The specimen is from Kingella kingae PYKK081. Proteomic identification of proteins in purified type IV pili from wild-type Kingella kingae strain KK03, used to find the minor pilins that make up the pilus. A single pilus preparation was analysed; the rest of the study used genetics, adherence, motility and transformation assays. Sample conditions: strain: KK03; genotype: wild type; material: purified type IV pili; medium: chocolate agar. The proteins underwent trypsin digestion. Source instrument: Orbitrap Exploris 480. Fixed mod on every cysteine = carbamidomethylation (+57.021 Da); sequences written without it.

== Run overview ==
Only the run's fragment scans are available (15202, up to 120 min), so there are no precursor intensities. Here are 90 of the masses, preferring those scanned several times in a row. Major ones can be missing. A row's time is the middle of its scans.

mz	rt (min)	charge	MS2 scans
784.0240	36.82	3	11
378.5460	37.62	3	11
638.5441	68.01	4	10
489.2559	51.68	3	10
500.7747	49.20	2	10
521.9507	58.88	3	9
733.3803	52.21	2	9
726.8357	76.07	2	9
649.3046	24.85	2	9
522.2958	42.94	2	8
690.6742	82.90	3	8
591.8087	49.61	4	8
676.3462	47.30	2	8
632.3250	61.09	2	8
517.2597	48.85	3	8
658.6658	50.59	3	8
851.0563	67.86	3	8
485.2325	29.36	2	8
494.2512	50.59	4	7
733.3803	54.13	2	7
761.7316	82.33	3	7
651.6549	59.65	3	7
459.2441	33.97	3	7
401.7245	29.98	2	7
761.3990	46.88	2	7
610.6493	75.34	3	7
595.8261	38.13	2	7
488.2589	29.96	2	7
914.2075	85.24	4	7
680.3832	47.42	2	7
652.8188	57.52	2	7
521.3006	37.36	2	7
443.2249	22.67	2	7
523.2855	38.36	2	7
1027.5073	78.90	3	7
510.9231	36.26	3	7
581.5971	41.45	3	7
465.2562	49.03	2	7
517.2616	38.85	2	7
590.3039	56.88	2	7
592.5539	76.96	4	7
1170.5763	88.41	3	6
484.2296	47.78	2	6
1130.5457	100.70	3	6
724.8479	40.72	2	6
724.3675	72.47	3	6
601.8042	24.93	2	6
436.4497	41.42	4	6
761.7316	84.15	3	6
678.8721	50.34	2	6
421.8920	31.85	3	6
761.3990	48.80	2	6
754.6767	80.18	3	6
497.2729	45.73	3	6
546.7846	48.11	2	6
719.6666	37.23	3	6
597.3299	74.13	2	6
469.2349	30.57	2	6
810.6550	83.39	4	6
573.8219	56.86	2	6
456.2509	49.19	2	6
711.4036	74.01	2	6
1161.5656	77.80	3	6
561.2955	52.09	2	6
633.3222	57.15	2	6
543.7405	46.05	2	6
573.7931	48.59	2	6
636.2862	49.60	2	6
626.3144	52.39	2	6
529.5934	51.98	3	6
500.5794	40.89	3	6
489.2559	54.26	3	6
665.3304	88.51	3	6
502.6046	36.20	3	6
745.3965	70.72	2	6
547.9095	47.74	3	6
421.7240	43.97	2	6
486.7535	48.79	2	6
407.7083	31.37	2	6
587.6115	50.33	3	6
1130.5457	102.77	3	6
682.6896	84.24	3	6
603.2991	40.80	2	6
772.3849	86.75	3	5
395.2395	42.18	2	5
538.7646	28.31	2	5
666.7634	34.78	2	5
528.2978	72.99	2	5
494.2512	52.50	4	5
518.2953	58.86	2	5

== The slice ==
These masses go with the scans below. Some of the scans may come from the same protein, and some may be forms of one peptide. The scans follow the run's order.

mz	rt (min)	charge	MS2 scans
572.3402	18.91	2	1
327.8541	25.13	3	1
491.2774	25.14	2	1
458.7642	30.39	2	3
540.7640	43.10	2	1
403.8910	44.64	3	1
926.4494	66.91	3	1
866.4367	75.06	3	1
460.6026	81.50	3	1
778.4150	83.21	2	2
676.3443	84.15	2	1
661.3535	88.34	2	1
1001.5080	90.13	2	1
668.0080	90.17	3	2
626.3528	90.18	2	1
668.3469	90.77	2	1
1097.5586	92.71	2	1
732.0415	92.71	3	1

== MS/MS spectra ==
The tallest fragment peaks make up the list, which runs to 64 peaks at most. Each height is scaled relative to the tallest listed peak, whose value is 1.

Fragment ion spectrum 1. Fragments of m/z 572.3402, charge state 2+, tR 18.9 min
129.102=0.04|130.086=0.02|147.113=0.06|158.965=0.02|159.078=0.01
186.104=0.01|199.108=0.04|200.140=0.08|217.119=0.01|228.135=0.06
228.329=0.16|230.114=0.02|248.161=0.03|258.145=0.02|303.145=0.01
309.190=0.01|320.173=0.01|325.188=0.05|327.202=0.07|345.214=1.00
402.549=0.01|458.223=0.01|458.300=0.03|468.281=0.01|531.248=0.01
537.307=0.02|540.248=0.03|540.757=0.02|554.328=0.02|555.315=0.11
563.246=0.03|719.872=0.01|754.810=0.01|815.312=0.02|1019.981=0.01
Assignment: IQKNTTIPTK
Confidence in the match: 75%
Fragment ions:
129.102: y1-H2O
130.086: y1-NH3
147.113: y1
199.108: internal PT
248.161: y2
327.202: y3-H2O
345.214: y3
458.300: y4

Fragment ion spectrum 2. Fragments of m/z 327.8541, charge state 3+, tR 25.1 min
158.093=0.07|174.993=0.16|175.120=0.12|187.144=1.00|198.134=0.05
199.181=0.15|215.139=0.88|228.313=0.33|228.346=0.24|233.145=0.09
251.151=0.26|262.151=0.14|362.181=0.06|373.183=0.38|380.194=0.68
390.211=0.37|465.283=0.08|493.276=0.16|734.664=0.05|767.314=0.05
Assignment: LHELVQSR
Confidence in the match: 99%
Fragment ions:
158.093: y1-NH3
175.120: y1
251.151: b2
262.151: y2
362.181: b3-H2O
373.183: y3-NH3
380.194: b3
390.211: y3
465.283: a4
493.276: b4

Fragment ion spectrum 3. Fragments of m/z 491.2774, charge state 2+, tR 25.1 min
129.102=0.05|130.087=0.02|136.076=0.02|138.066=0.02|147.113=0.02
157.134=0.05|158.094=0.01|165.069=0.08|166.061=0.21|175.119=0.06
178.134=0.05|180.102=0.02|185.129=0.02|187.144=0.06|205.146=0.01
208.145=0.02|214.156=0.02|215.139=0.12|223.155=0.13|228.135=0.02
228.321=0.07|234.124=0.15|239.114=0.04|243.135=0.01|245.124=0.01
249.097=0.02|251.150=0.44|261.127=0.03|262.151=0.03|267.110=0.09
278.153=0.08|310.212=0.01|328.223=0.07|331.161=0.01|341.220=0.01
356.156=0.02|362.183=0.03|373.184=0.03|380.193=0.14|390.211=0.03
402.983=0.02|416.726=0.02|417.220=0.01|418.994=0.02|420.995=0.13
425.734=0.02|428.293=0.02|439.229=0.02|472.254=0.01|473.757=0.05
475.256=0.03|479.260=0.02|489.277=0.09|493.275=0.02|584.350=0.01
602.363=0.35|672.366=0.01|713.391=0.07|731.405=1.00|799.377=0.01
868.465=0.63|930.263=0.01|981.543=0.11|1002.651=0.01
Same neutral mass as scan 2, at another charge and at about the same time. The peaks in common include scan 2's b2, b3, b4, y1, y2 and y3.
Assignment: LHELVQSR
Confidence in the match: 99%
Fragment ions:
158.094: y1-NH3
175.119: y1
215.139: internal EL-CO
223.155: a2
228.135: internal VQ
239.114: internal HE-CO
243.135: internal EL
245.124: y2-NH3
249.097: internal HE-H2O
251.150: b2
262.151: y2
267.110: internal HE
341.220: internal LVQ
362.183: b3-H2O
373.184: y3-NH3
380.193: b3
390.211: y3
425.734: y7-H2O++
472.254: y4-NH3
479.260: internal HELV
489.277: y4
493.275: b4
584.350: y5-H2O
602.363: y5
713.391: y6-H2O
731.405: y6
868.465: y7
981.543: parent

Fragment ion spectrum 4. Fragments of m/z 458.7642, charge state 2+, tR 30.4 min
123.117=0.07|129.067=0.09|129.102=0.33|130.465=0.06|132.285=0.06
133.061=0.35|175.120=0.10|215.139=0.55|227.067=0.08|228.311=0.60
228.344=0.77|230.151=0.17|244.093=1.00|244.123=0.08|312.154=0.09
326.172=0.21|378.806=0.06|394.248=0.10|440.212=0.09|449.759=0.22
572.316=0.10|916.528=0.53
Assignment: no peptide assigned

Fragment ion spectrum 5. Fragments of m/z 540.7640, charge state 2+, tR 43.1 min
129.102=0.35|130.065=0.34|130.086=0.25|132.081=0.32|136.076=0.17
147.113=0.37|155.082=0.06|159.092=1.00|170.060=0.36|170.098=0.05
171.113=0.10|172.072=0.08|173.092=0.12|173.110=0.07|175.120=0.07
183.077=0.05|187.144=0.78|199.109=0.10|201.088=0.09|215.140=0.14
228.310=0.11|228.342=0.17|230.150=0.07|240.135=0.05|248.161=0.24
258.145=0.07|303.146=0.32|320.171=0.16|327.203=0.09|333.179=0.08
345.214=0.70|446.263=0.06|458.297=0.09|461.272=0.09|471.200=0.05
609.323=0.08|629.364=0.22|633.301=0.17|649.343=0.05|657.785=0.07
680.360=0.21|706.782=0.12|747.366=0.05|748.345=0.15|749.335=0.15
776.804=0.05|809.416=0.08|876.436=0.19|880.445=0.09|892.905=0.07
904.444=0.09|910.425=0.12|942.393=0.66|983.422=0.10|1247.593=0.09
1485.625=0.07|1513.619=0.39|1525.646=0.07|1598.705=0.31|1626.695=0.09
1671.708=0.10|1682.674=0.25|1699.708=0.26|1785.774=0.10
Assignment: EAAEAYLGEK
Confidence in the match: 99%
Fragment ions:
129.102: y1-H2O
130.086: y1-NH3
136.076: imm Y
147.113: y1
173.092: a2
183.077: b2-H2O
201.088: b2
258.145: y2-H2O
333.179: y3
446.263: y4
609.323: y5
680.360: y6
748.345: b7
809.416: y7
880.445: y8

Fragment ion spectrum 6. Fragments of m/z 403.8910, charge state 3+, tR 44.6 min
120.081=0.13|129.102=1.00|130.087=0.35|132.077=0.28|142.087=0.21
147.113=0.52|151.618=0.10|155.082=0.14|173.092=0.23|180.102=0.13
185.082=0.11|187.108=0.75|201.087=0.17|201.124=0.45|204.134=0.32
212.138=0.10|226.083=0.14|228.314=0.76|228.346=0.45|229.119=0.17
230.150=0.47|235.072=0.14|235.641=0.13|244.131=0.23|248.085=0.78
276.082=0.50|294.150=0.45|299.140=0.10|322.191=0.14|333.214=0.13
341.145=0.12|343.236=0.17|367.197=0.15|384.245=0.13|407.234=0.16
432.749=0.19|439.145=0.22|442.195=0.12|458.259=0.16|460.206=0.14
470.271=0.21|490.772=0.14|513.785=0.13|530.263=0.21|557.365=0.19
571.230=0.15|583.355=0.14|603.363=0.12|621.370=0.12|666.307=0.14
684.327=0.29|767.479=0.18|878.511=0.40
Assignment: NQAEALIHSVK
Confidence in the match: 99%
Fragment ions:
129.102: y1-H2O
130.087: y1-NH3
147.113: y1
226.083: b2-NH3
235.641: y4++
333.214: y3
384.245: y7++
470.271: y4
583.355: y5
767.479: y7
878.511: y8-H2O

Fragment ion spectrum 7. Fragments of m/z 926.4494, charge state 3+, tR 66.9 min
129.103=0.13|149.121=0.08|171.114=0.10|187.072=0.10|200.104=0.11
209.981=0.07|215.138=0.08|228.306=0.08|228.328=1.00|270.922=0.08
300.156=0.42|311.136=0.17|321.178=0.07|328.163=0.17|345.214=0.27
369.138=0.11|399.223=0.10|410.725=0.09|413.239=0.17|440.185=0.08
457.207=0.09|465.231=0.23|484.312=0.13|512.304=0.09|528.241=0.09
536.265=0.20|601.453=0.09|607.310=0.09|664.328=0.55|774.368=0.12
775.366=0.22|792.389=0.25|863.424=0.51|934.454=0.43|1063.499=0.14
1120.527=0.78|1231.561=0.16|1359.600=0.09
Assignment: LGEIVYAQAQEQAQQGEAAQGAASGSSK
Confidence in the match: 99%
Fragment ions:
129.103: y1-H2O
171.114: b2
187.072: internal GE
200.104: internal AQ
300.156: b3
321.178: y3
328.163: internal QAQ
399.223: internal GEIV
413.239: b4
457.207: internal QAQE
465.231: y5
484.312: a5
512.304: b5
536.265: y6
607.310: y7
664.328: y8
774.368: y9-H2O
775.366: y9-NH3
792.389: y9
863.424: y10
934.454: y11
1063.499: y12
1120.527: y13
1231.561: y14-NH3
1359.600: y15-NH3

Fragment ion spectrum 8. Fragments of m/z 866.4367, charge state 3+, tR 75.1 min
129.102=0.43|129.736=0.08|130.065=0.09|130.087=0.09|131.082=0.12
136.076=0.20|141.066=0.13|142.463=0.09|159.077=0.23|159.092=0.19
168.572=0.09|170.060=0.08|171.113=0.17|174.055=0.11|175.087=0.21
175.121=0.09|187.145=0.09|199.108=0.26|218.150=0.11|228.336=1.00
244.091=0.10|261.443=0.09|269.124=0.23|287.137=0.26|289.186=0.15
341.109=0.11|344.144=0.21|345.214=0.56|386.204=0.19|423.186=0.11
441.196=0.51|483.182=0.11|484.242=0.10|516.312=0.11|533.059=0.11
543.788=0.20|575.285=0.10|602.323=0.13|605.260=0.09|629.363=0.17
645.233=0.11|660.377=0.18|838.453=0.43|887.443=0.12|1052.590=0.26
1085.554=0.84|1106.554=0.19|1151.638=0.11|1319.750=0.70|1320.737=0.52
Assignment: ASQVFSTAEDNQPAVTIHVLQGER
Confidence in the match: 90%
Fragment ions:
131.082: a2
141.066: b2-H2O
159.077: b2
175.121: y1
269.124: b3-H2O
287.137: b3
386.204: b4
602.323: y5
660.377: y12++
838.453: y7
1052.590: y9
1106.554: y20++
1151.638: y10
1319.750: y12

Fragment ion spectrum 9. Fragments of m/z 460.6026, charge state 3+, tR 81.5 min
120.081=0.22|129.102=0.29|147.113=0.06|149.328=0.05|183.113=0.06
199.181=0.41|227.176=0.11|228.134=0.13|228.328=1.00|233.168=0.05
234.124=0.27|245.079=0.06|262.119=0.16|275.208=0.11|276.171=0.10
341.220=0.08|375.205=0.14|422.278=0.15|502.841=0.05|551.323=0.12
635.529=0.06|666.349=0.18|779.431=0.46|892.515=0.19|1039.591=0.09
Assignment: IINFIIDEFKK
Confidence in the match: 99%
Fragment ions:
120.081: imm F
129.102: y1-H2O
147.113: y1
199.181: a2
227.176: b2
228.134: internal IN
234.124: internal NF-CO
245.079: internal DE
262.119: internal NF
275.208: y2
276.171: internal FK
341.220: b3
375.205: internal INF
422.278: y3
551.323: y4
666.349: y5
779.431: y6
892.515: y7
1039.591: y8

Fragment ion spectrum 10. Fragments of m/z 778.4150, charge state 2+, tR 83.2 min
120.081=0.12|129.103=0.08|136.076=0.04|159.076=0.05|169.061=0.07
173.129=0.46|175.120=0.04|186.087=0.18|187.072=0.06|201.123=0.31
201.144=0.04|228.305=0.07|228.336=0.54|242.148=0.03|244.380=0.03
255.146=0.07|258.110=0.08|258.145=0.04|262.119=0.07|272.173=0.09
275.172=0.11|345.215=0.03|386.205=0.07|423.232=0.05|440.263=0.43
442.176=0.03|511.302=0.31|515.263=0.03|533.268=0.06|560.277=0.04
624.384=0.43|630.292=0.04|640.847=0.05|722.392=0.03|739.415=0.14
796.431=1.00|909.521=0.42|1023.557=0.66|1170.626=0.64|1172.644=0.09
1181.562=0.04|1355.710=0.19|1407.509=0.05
Assignment: SLGQFNLGDIAPAPR
Confidence in the match: 99%
Fragment ions:
120.081: imm F
173.129: a2
175.120: y1
186.087: internal GQ
201.123: b2
255.146: y2-NH3
258.145: b3
262.119: internal FN
272.173: y2
386.205: b4
423.232: y4-NH3
440.263: y4
511.302: y5
515.263: b5-H2O
533.268: b5
624.384: y6
630.292: b6-NH3
640.847: y12-H2O++
722.392: y7-NH3
739.415: y7
796.431: y8
909.521: y9
1023.557: y10
1170.626: y11
1355.710: y13

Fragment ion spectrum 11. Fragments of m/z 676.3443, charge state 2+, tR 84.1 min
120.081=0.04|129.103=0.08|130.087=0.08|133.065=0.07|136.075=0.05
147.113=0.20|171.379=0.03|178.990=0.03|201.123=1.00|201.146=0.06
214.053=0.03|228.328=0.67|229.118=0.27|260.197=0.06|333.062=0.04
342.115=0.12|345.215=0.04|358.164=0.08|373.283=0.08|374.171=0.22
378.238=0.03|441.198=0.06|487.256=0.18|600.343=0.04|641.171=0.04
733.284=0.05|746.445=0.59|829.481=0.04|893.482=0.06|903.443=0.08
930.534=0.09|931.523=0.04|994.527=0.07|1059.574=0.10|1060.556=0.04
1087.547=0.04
Assignment: DIETM[Oxidation]PFEIIK
Confidence in the match: 99%
Fragment ions:
120.081: imm F
129.103: y1-H2O
130.087: y1-NH3
147.113: y1
201.123: a2
229.118: b2
260.197: y2
358.164: b3
373.283: y3
374.171: internal PFE
441.198: b4-H2O
487.256: internal PFEI
600.343: internal PFEII
746.445: y6
829.481: y7-CH4SO
893.482: y7
930.534: y8-CH4SO
994.527: y8
1059.574: y9-CH4SO

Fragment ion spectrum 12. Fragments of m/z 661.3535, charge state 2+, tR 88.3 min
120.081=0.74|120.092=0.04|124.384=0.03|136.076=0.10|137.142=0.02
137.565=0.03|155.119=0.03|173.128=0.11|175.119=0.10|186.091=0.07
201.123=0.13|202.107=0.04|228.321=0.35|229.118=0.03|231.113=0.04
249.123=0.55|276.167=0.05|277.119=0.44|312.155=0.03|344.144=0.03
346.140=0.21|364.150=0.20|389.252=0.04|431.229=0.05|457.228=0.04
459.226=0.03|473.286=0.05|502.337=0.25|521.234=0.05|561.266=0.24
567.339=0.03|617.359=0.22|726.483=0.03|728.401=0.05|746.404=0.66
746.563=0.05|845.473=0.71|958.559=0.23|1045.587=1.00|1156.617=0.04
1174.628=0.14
Assignment: FESLVEDLITR
Confidence in the match: 99%
Fragment ions:
120.081: imm F
173.128: internal SL-CO
175.119: y1
201.123: internal SL
229.118: internal VE
249.123: a2
276.167: y2
277.119: b2
344.144: internal VED
346.140: b3-H2O
364.150: b3
389.252: y3
457.228: internal LVED
459.226: b4-H2O
502.337: y4
617.359: y5
728.401: y6-H2O
746.404: y6
845.473: y7
958.559: y8
1045.587: y9
1156.617: y10-H2O
1174.628: y10

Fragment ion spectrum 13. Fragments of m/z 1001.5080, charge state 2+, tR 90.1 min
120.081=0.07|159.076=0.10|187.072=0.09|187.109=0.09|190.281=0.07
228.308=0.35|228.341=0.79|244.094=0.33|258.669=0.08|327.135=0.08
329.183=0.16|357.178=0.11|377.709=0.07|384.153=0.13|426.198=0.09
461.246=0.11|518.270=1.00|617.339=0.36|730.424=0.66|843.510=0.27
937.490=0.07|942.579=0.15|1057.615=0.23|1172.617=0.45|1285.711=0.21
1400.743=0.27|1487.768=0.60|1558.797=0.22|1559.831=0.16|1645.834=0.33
Assignment: DAGLSASDIDDVILVGGQTR
Confidence in the match: 99%
Fragment ions:
159.076: a2
187.072: b2
244.094: b3
329.183: a4
357.178: b4
426.198: b5-H2O
461.246: y4
518.270: y5
617.339: y6
730.424: y7
843.510: y8
942.579: y9
1057.615: y10
1172.617: y11
1285.711: y12
1400.743: y13
1487.768: y14
1558.797: y15
1645.834: y16

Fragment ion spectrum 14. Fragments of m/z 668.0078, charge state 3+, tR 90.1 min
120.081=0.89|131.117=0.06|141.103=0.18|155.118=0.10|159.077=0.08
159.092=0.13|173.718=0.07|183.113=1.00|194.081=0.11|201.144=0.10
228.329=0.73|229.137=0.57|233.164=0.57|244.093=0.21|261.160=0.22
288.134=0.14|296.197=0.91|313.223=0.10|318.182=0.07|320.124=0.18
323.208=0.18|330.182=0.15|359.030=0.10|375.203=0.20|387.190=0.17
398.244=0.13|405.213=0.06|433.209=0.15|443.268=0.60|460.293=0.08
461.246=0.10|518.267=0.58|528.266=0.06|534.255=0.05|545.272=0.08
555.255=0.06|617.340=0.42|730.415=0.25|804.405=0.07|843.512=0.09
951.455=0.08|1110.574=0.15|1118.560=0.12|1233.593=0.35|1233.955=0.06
Same neutral mass as scan 13, in a different charge state and at about the same time. Recurring here: scan 13's b3, y4, y5, y6, y7 and y8.
Assignment: DAGLSASDIDDVILVGGQTR
Confidence in the match: 90%
Fragment ions:
159.077: a2
244.093: b3
461.246: y4
518.267: y5
617.340: y6
730.415: y7
843.512: y8

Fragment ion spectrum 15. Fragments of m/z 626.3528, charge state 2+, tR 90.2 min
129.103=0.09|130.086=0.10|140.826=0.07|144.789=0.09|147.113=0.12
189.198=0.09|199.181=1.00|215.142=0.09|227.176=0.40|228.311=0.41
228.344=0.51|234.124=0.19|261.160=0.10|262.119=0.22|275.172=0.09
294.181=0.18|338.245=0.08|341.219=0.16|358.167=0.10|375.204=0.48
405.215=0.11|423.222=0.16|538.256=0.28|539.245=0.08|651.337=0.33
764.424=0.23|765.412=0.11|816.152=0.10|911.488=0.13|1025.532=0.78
Compared with scan 9, this peptide measures about 128.09 Da lighter. Recurring here: that scan's b2, b3 and y1. Moved by the same mass: scan 9's y3 to 294.181 (y2 here), y4 to 423.222 (y3 here), y5 to 538.256 (y4 here), y6 to 651.337 (y5 here), y7 to 764.424 (y6 here).
Assignment: IINFIIDEFK
Confidence in the match: 99%
Fragment ions:
129.103: y1-H2O
130.086: y1-NH3
147.113: y1
199.181: a2
227.176: b2
234.124: internal NF-CO
261.160: internal FI
262.119: internal NF
294.181: y2
341.219: b3
375.204: internal INF
405.215: y3-H2O
423.222: y3
538.256: y4
651.337: y5
764.424: y6
911.488: y7
1025.532: y8

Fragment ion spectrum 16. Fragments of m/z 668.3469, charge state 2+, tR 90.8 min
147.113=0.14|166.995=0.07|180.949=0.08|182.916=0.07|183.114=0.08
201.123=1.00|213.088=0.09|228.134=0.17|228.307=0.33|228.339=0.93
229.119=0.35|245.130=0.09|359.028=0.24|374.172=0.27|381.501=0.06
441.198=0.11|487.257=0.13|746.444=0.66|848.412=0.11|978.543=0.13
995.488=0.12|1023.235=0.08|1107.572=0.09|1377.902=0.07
Against scan 11, the neutral mass is about 15.99 Da lighter. Recurring here: that scan's b2, y1 and y6. Shifted by that mass: that scan's y8 to 978.543.
Assignment: DIETMPFEIIK
Confidence in the match: 90%
Fragment ions:
147.113: y1
201.123: a2
229.119: b2
245.130: internal PF
374.172: internal PFE
441.198: b4-H2O
487.257: internal PFEI
746.444: y6
978.543: y8
1107.572: y9

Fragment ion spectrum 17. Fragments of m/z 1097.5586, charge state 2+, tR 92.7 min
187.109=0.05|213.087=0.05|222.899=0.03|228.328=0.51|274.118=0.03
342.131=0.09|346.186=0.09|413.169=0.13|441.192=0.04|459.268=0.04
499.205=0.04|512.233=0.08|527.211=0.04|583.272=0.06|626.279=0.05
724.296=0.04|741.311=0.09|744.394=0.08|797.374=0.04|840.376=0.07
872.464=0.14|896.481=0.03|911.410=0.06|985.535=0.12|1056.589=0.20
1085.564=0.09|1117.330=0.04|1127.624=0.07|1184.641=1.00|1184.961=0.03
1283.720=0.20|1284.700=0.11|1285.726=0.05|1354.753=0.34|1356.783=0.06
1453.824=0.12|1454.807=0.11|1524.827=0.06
Assignment: DVNPDEAVAVGAAIQGEVLGGGR
Confidence in the match: 99%
Fragment ions:
187.109: a2
213.087: internal PD
342.131: internal PDE
346.186: y4
413.169: internal PDEA
459.268: y5
583.272: internal PDEAVA
724.296: b7-NH3
741.311: b7
744.394: y8
840.376: b8
872.464: y9
911.410: b9
985.535: y10
1056.589: y11
1127.624: y12
1184.641: y13
1283.720: y14
1354.753: y15
1453.824: y16
1524.827: y17

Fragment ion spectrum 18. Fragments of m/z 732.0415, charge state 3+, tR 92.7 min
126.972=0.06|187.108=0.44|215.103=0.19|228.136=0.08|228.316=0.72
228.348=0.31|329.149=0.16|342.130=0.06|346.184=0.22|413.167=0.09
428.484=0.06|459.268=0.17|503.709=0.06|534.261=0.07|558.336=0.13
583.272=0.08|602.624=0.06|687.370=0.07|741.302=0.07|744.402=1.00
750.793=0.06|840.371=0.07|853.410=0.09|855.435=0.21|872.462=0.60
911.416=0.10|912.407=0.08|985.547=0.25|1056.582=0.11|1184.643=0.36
The same neutral mass as scan 17, at another charge and at about the same time. The peaks in common include that scan's b9, y4, y5, y8, y9, y10, y11 and y13.
Assignment: DVNPDEAVAVGAAIQGEVLGGGR
Confidence in the match: 99%
Fragment ions:
187.108: a2
215.103: b2
228.136: internal AVG
329.149: b3
342.130: internal PDE
346.184: y4
413.167: internal PDEA
459.268: y5
558.336: y6
583.272: internal PDEAVA
687.370: y7
741.302: b7
744.402: y8
840.371: b8
855.435: y9-NH3
872.462: y9
911.416: b9
985.547: y10
1056.582: y11
1184.643: y13

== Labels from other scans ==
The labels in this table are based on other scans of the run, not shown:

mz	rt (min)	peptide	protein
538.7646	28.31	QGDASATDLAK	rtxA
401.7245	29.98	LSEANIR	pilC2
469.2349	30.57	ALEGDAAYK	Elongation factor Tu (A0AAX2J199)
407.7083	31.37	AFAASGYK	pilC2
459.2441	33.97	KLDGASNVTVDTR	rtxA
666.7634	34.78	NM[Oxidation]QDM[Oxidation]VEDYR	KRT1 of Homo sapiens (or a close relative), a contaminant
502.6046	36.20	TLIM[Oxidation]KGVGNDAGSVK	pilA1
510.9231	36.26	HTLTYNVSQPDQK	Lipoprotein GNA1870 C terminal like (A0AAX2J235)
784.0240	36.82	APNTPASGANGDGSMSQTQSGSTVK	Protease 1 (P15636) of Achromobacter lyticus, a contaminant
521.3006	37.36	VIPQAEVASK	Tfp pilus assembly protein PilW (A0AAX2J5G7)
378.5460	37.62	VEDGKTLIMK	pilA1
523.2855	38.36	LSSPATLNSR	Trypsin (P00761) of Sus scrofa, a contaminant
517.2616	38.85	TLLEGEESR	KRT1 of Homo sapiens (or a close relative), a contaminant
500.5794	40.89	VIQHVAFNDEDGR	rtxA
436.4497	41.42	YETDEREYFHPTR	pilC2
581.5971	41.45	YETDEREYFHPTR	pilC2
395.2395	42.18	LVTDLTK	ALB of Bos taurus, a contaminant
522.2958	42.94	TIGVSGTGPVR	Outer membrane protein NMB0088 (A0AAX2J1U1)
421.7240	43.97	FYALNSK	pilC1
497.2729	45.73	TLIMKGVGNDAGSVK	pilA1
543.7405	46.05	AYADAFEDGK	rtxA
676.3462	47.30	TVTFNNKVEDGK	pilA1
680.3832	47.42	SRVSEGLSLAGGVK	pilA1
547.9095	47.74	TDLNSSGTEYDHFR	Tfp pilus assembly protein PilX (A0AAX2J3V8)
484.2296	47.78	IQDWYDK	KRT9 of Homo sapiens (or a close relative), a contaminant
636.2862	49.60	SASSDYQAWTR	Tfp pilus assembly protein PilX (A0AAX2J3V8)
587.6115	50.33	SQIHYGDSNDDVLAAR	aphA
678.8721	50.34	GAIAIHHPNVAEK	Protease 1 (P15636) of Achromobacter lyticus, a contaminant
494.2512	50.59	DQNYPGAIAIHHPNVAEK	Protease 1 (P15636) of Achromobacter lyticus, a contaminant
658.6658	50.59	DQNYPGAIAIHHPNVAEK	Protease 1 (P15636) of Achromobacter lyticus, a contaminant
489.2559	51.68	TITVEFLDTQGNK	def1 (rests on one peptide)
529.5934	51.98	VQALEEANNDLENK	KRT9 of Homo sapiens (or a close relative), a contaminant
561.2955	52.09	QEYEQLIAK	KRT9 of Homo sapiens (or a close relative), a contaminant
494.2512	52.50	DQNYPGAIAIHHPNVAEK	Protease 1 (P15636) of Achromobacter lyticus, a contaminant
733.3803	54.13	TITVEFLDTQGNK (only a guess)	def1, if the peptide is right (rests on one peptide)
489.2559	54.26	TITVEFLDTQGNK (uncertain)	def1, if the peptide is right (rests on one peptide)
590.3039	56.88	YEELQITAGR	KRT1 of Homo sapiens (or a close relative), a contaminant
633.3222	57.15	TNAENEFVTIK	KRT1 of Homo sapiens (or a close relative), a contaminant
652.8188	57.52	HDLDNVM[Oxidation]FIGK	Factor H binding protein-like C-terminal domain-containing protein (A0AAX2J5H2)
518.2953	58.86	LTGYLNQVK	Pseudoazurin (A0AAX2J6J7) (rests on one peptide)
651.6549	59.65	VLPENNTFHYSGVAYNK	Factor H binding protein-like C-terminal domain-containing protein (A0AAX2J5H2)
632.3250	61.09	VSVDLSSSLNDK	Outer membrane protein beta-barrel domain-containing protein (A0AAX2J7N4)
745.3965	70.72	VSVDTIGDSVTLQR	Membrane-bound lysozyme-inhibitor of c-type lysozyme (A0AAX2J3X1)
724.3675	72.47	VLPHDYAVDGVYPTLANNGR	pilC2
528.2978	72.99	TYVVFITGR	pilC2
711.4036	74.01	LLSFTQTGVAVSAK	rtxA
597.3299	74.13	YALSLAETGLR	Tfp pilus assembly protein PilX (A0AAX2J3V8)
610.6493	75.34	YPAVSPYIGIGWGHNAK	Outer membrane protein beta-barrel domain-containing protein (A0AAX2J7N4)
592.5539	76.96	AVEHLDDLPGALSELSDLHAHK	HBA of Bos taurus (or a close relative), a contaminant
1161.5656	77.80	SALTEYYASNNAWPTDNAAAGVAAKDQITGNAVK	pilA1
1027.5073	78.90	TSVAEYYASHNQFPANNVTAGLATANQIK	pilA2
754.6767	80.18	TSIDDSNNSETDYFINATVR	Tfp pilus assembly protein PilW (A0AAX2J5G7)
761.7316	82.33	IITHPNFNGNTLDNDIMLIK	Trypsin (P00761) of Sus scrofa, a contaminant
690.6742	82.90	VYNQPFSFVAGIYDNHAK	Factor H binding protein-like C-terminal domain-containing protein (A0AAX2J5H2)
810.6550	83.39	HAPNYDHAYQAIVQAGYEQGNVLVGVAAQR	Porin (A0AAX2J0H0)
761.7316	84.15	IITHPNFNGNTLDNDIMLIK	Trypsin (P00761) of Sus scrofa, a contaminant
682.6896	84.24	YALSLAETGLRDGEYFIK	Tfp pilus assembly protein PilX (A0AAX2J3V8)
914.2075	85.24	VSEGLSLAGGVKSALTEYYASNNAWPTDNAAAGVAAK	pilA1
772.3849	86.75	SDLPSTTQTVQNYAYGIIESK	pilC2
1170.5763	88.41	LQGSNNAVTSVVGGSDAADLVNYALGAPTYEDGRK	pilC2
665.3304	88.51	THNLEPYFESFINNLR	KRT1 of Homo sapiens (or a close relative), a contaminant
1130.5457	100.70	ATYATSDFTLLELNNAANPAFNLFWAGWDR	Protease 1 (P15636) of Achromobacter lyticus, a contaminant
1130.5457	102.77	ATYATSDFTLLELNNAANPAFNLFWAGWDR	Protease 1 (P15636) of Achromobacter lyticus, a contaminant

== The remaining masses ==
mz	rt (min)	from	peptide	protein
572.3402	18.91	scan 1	IQKNTTIPTK (uncertain)	dnaK, if the peptide is right
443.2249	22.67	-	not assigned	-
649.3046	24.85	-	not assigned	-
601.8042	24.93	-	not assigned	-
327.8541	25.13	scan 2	LHELVQSR	dnaK
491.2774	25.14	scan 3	LHELVQSR	dnaK
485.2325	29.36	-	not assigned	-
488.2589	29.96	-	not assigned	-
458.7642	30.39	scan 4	not assigned	-
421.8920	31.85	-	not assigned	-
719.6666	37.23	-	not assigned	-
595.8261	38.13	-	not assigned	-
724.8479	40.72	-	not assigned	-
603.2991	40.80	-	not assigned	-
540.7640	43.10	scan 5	EAAEAYLGEK	dnaK
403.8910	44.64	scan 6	NQAEALIHSVK	dnaK
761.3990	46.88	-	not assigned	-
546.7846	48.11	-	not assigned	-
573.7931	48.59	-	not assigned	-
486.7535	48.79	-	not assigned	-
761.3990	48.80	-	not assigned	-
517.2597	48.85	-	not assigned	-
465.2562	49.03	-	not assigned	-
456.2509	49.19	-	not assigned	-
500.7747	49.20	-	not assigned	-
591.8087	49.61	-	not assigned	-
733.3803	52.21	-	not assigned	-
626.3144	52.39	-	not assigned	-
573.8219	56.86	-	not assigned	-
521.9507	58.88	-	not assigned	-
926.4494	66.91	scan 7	LGEIVYAQAQEQAQQGEAAQGAASGSSK	dnaK
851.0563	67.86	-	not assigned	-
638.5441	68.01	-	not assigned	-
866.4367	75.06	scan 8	ASQVFSTAEDNQPAVTIHVLQGER	dnaK
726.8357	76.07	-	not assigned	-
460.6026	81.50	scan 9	IINFIIDEFKK	dnaK
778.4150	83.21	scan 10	SLGQFNLGDIAPAPR	dnaK
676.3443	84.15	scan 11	DIETM[Oxidation]PFEIIK	dnaK
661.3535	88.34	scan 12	FESLVEDLITR	dnaK
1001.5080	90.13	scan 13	DAGLSASDIDDVILVGGQTR	dnaK
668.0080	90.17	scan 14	DAGLSASDIDDVILVGGQTR	dnaK
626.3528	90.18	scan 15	IINFIIDEFK	dnaK
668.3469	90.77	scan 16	DIETMPFEIIK	dnaK
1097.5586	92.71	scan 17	DVNPDEAVAVGAAIQGEVLGGGR	dnaK
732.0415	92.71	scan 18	DVNPDEAVAVGAAIQGEVLGGGR	dnaK

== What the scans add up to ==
- Scans 2, 3, 5, 6, 7, 8, 9, 10, 11, 12, 13, 14, 15, 16, 17 and 18: 12 peptides of Chaperone protein DnaK (dnaK, A0AAX2J2T9). These scans cover residues 84-94, 124-133, 236-246, 305-315, 326-345, 364-386, 422-445, 453-467, 529-547 and 598-625 of its 641 residues. Scan 1 may belong here too.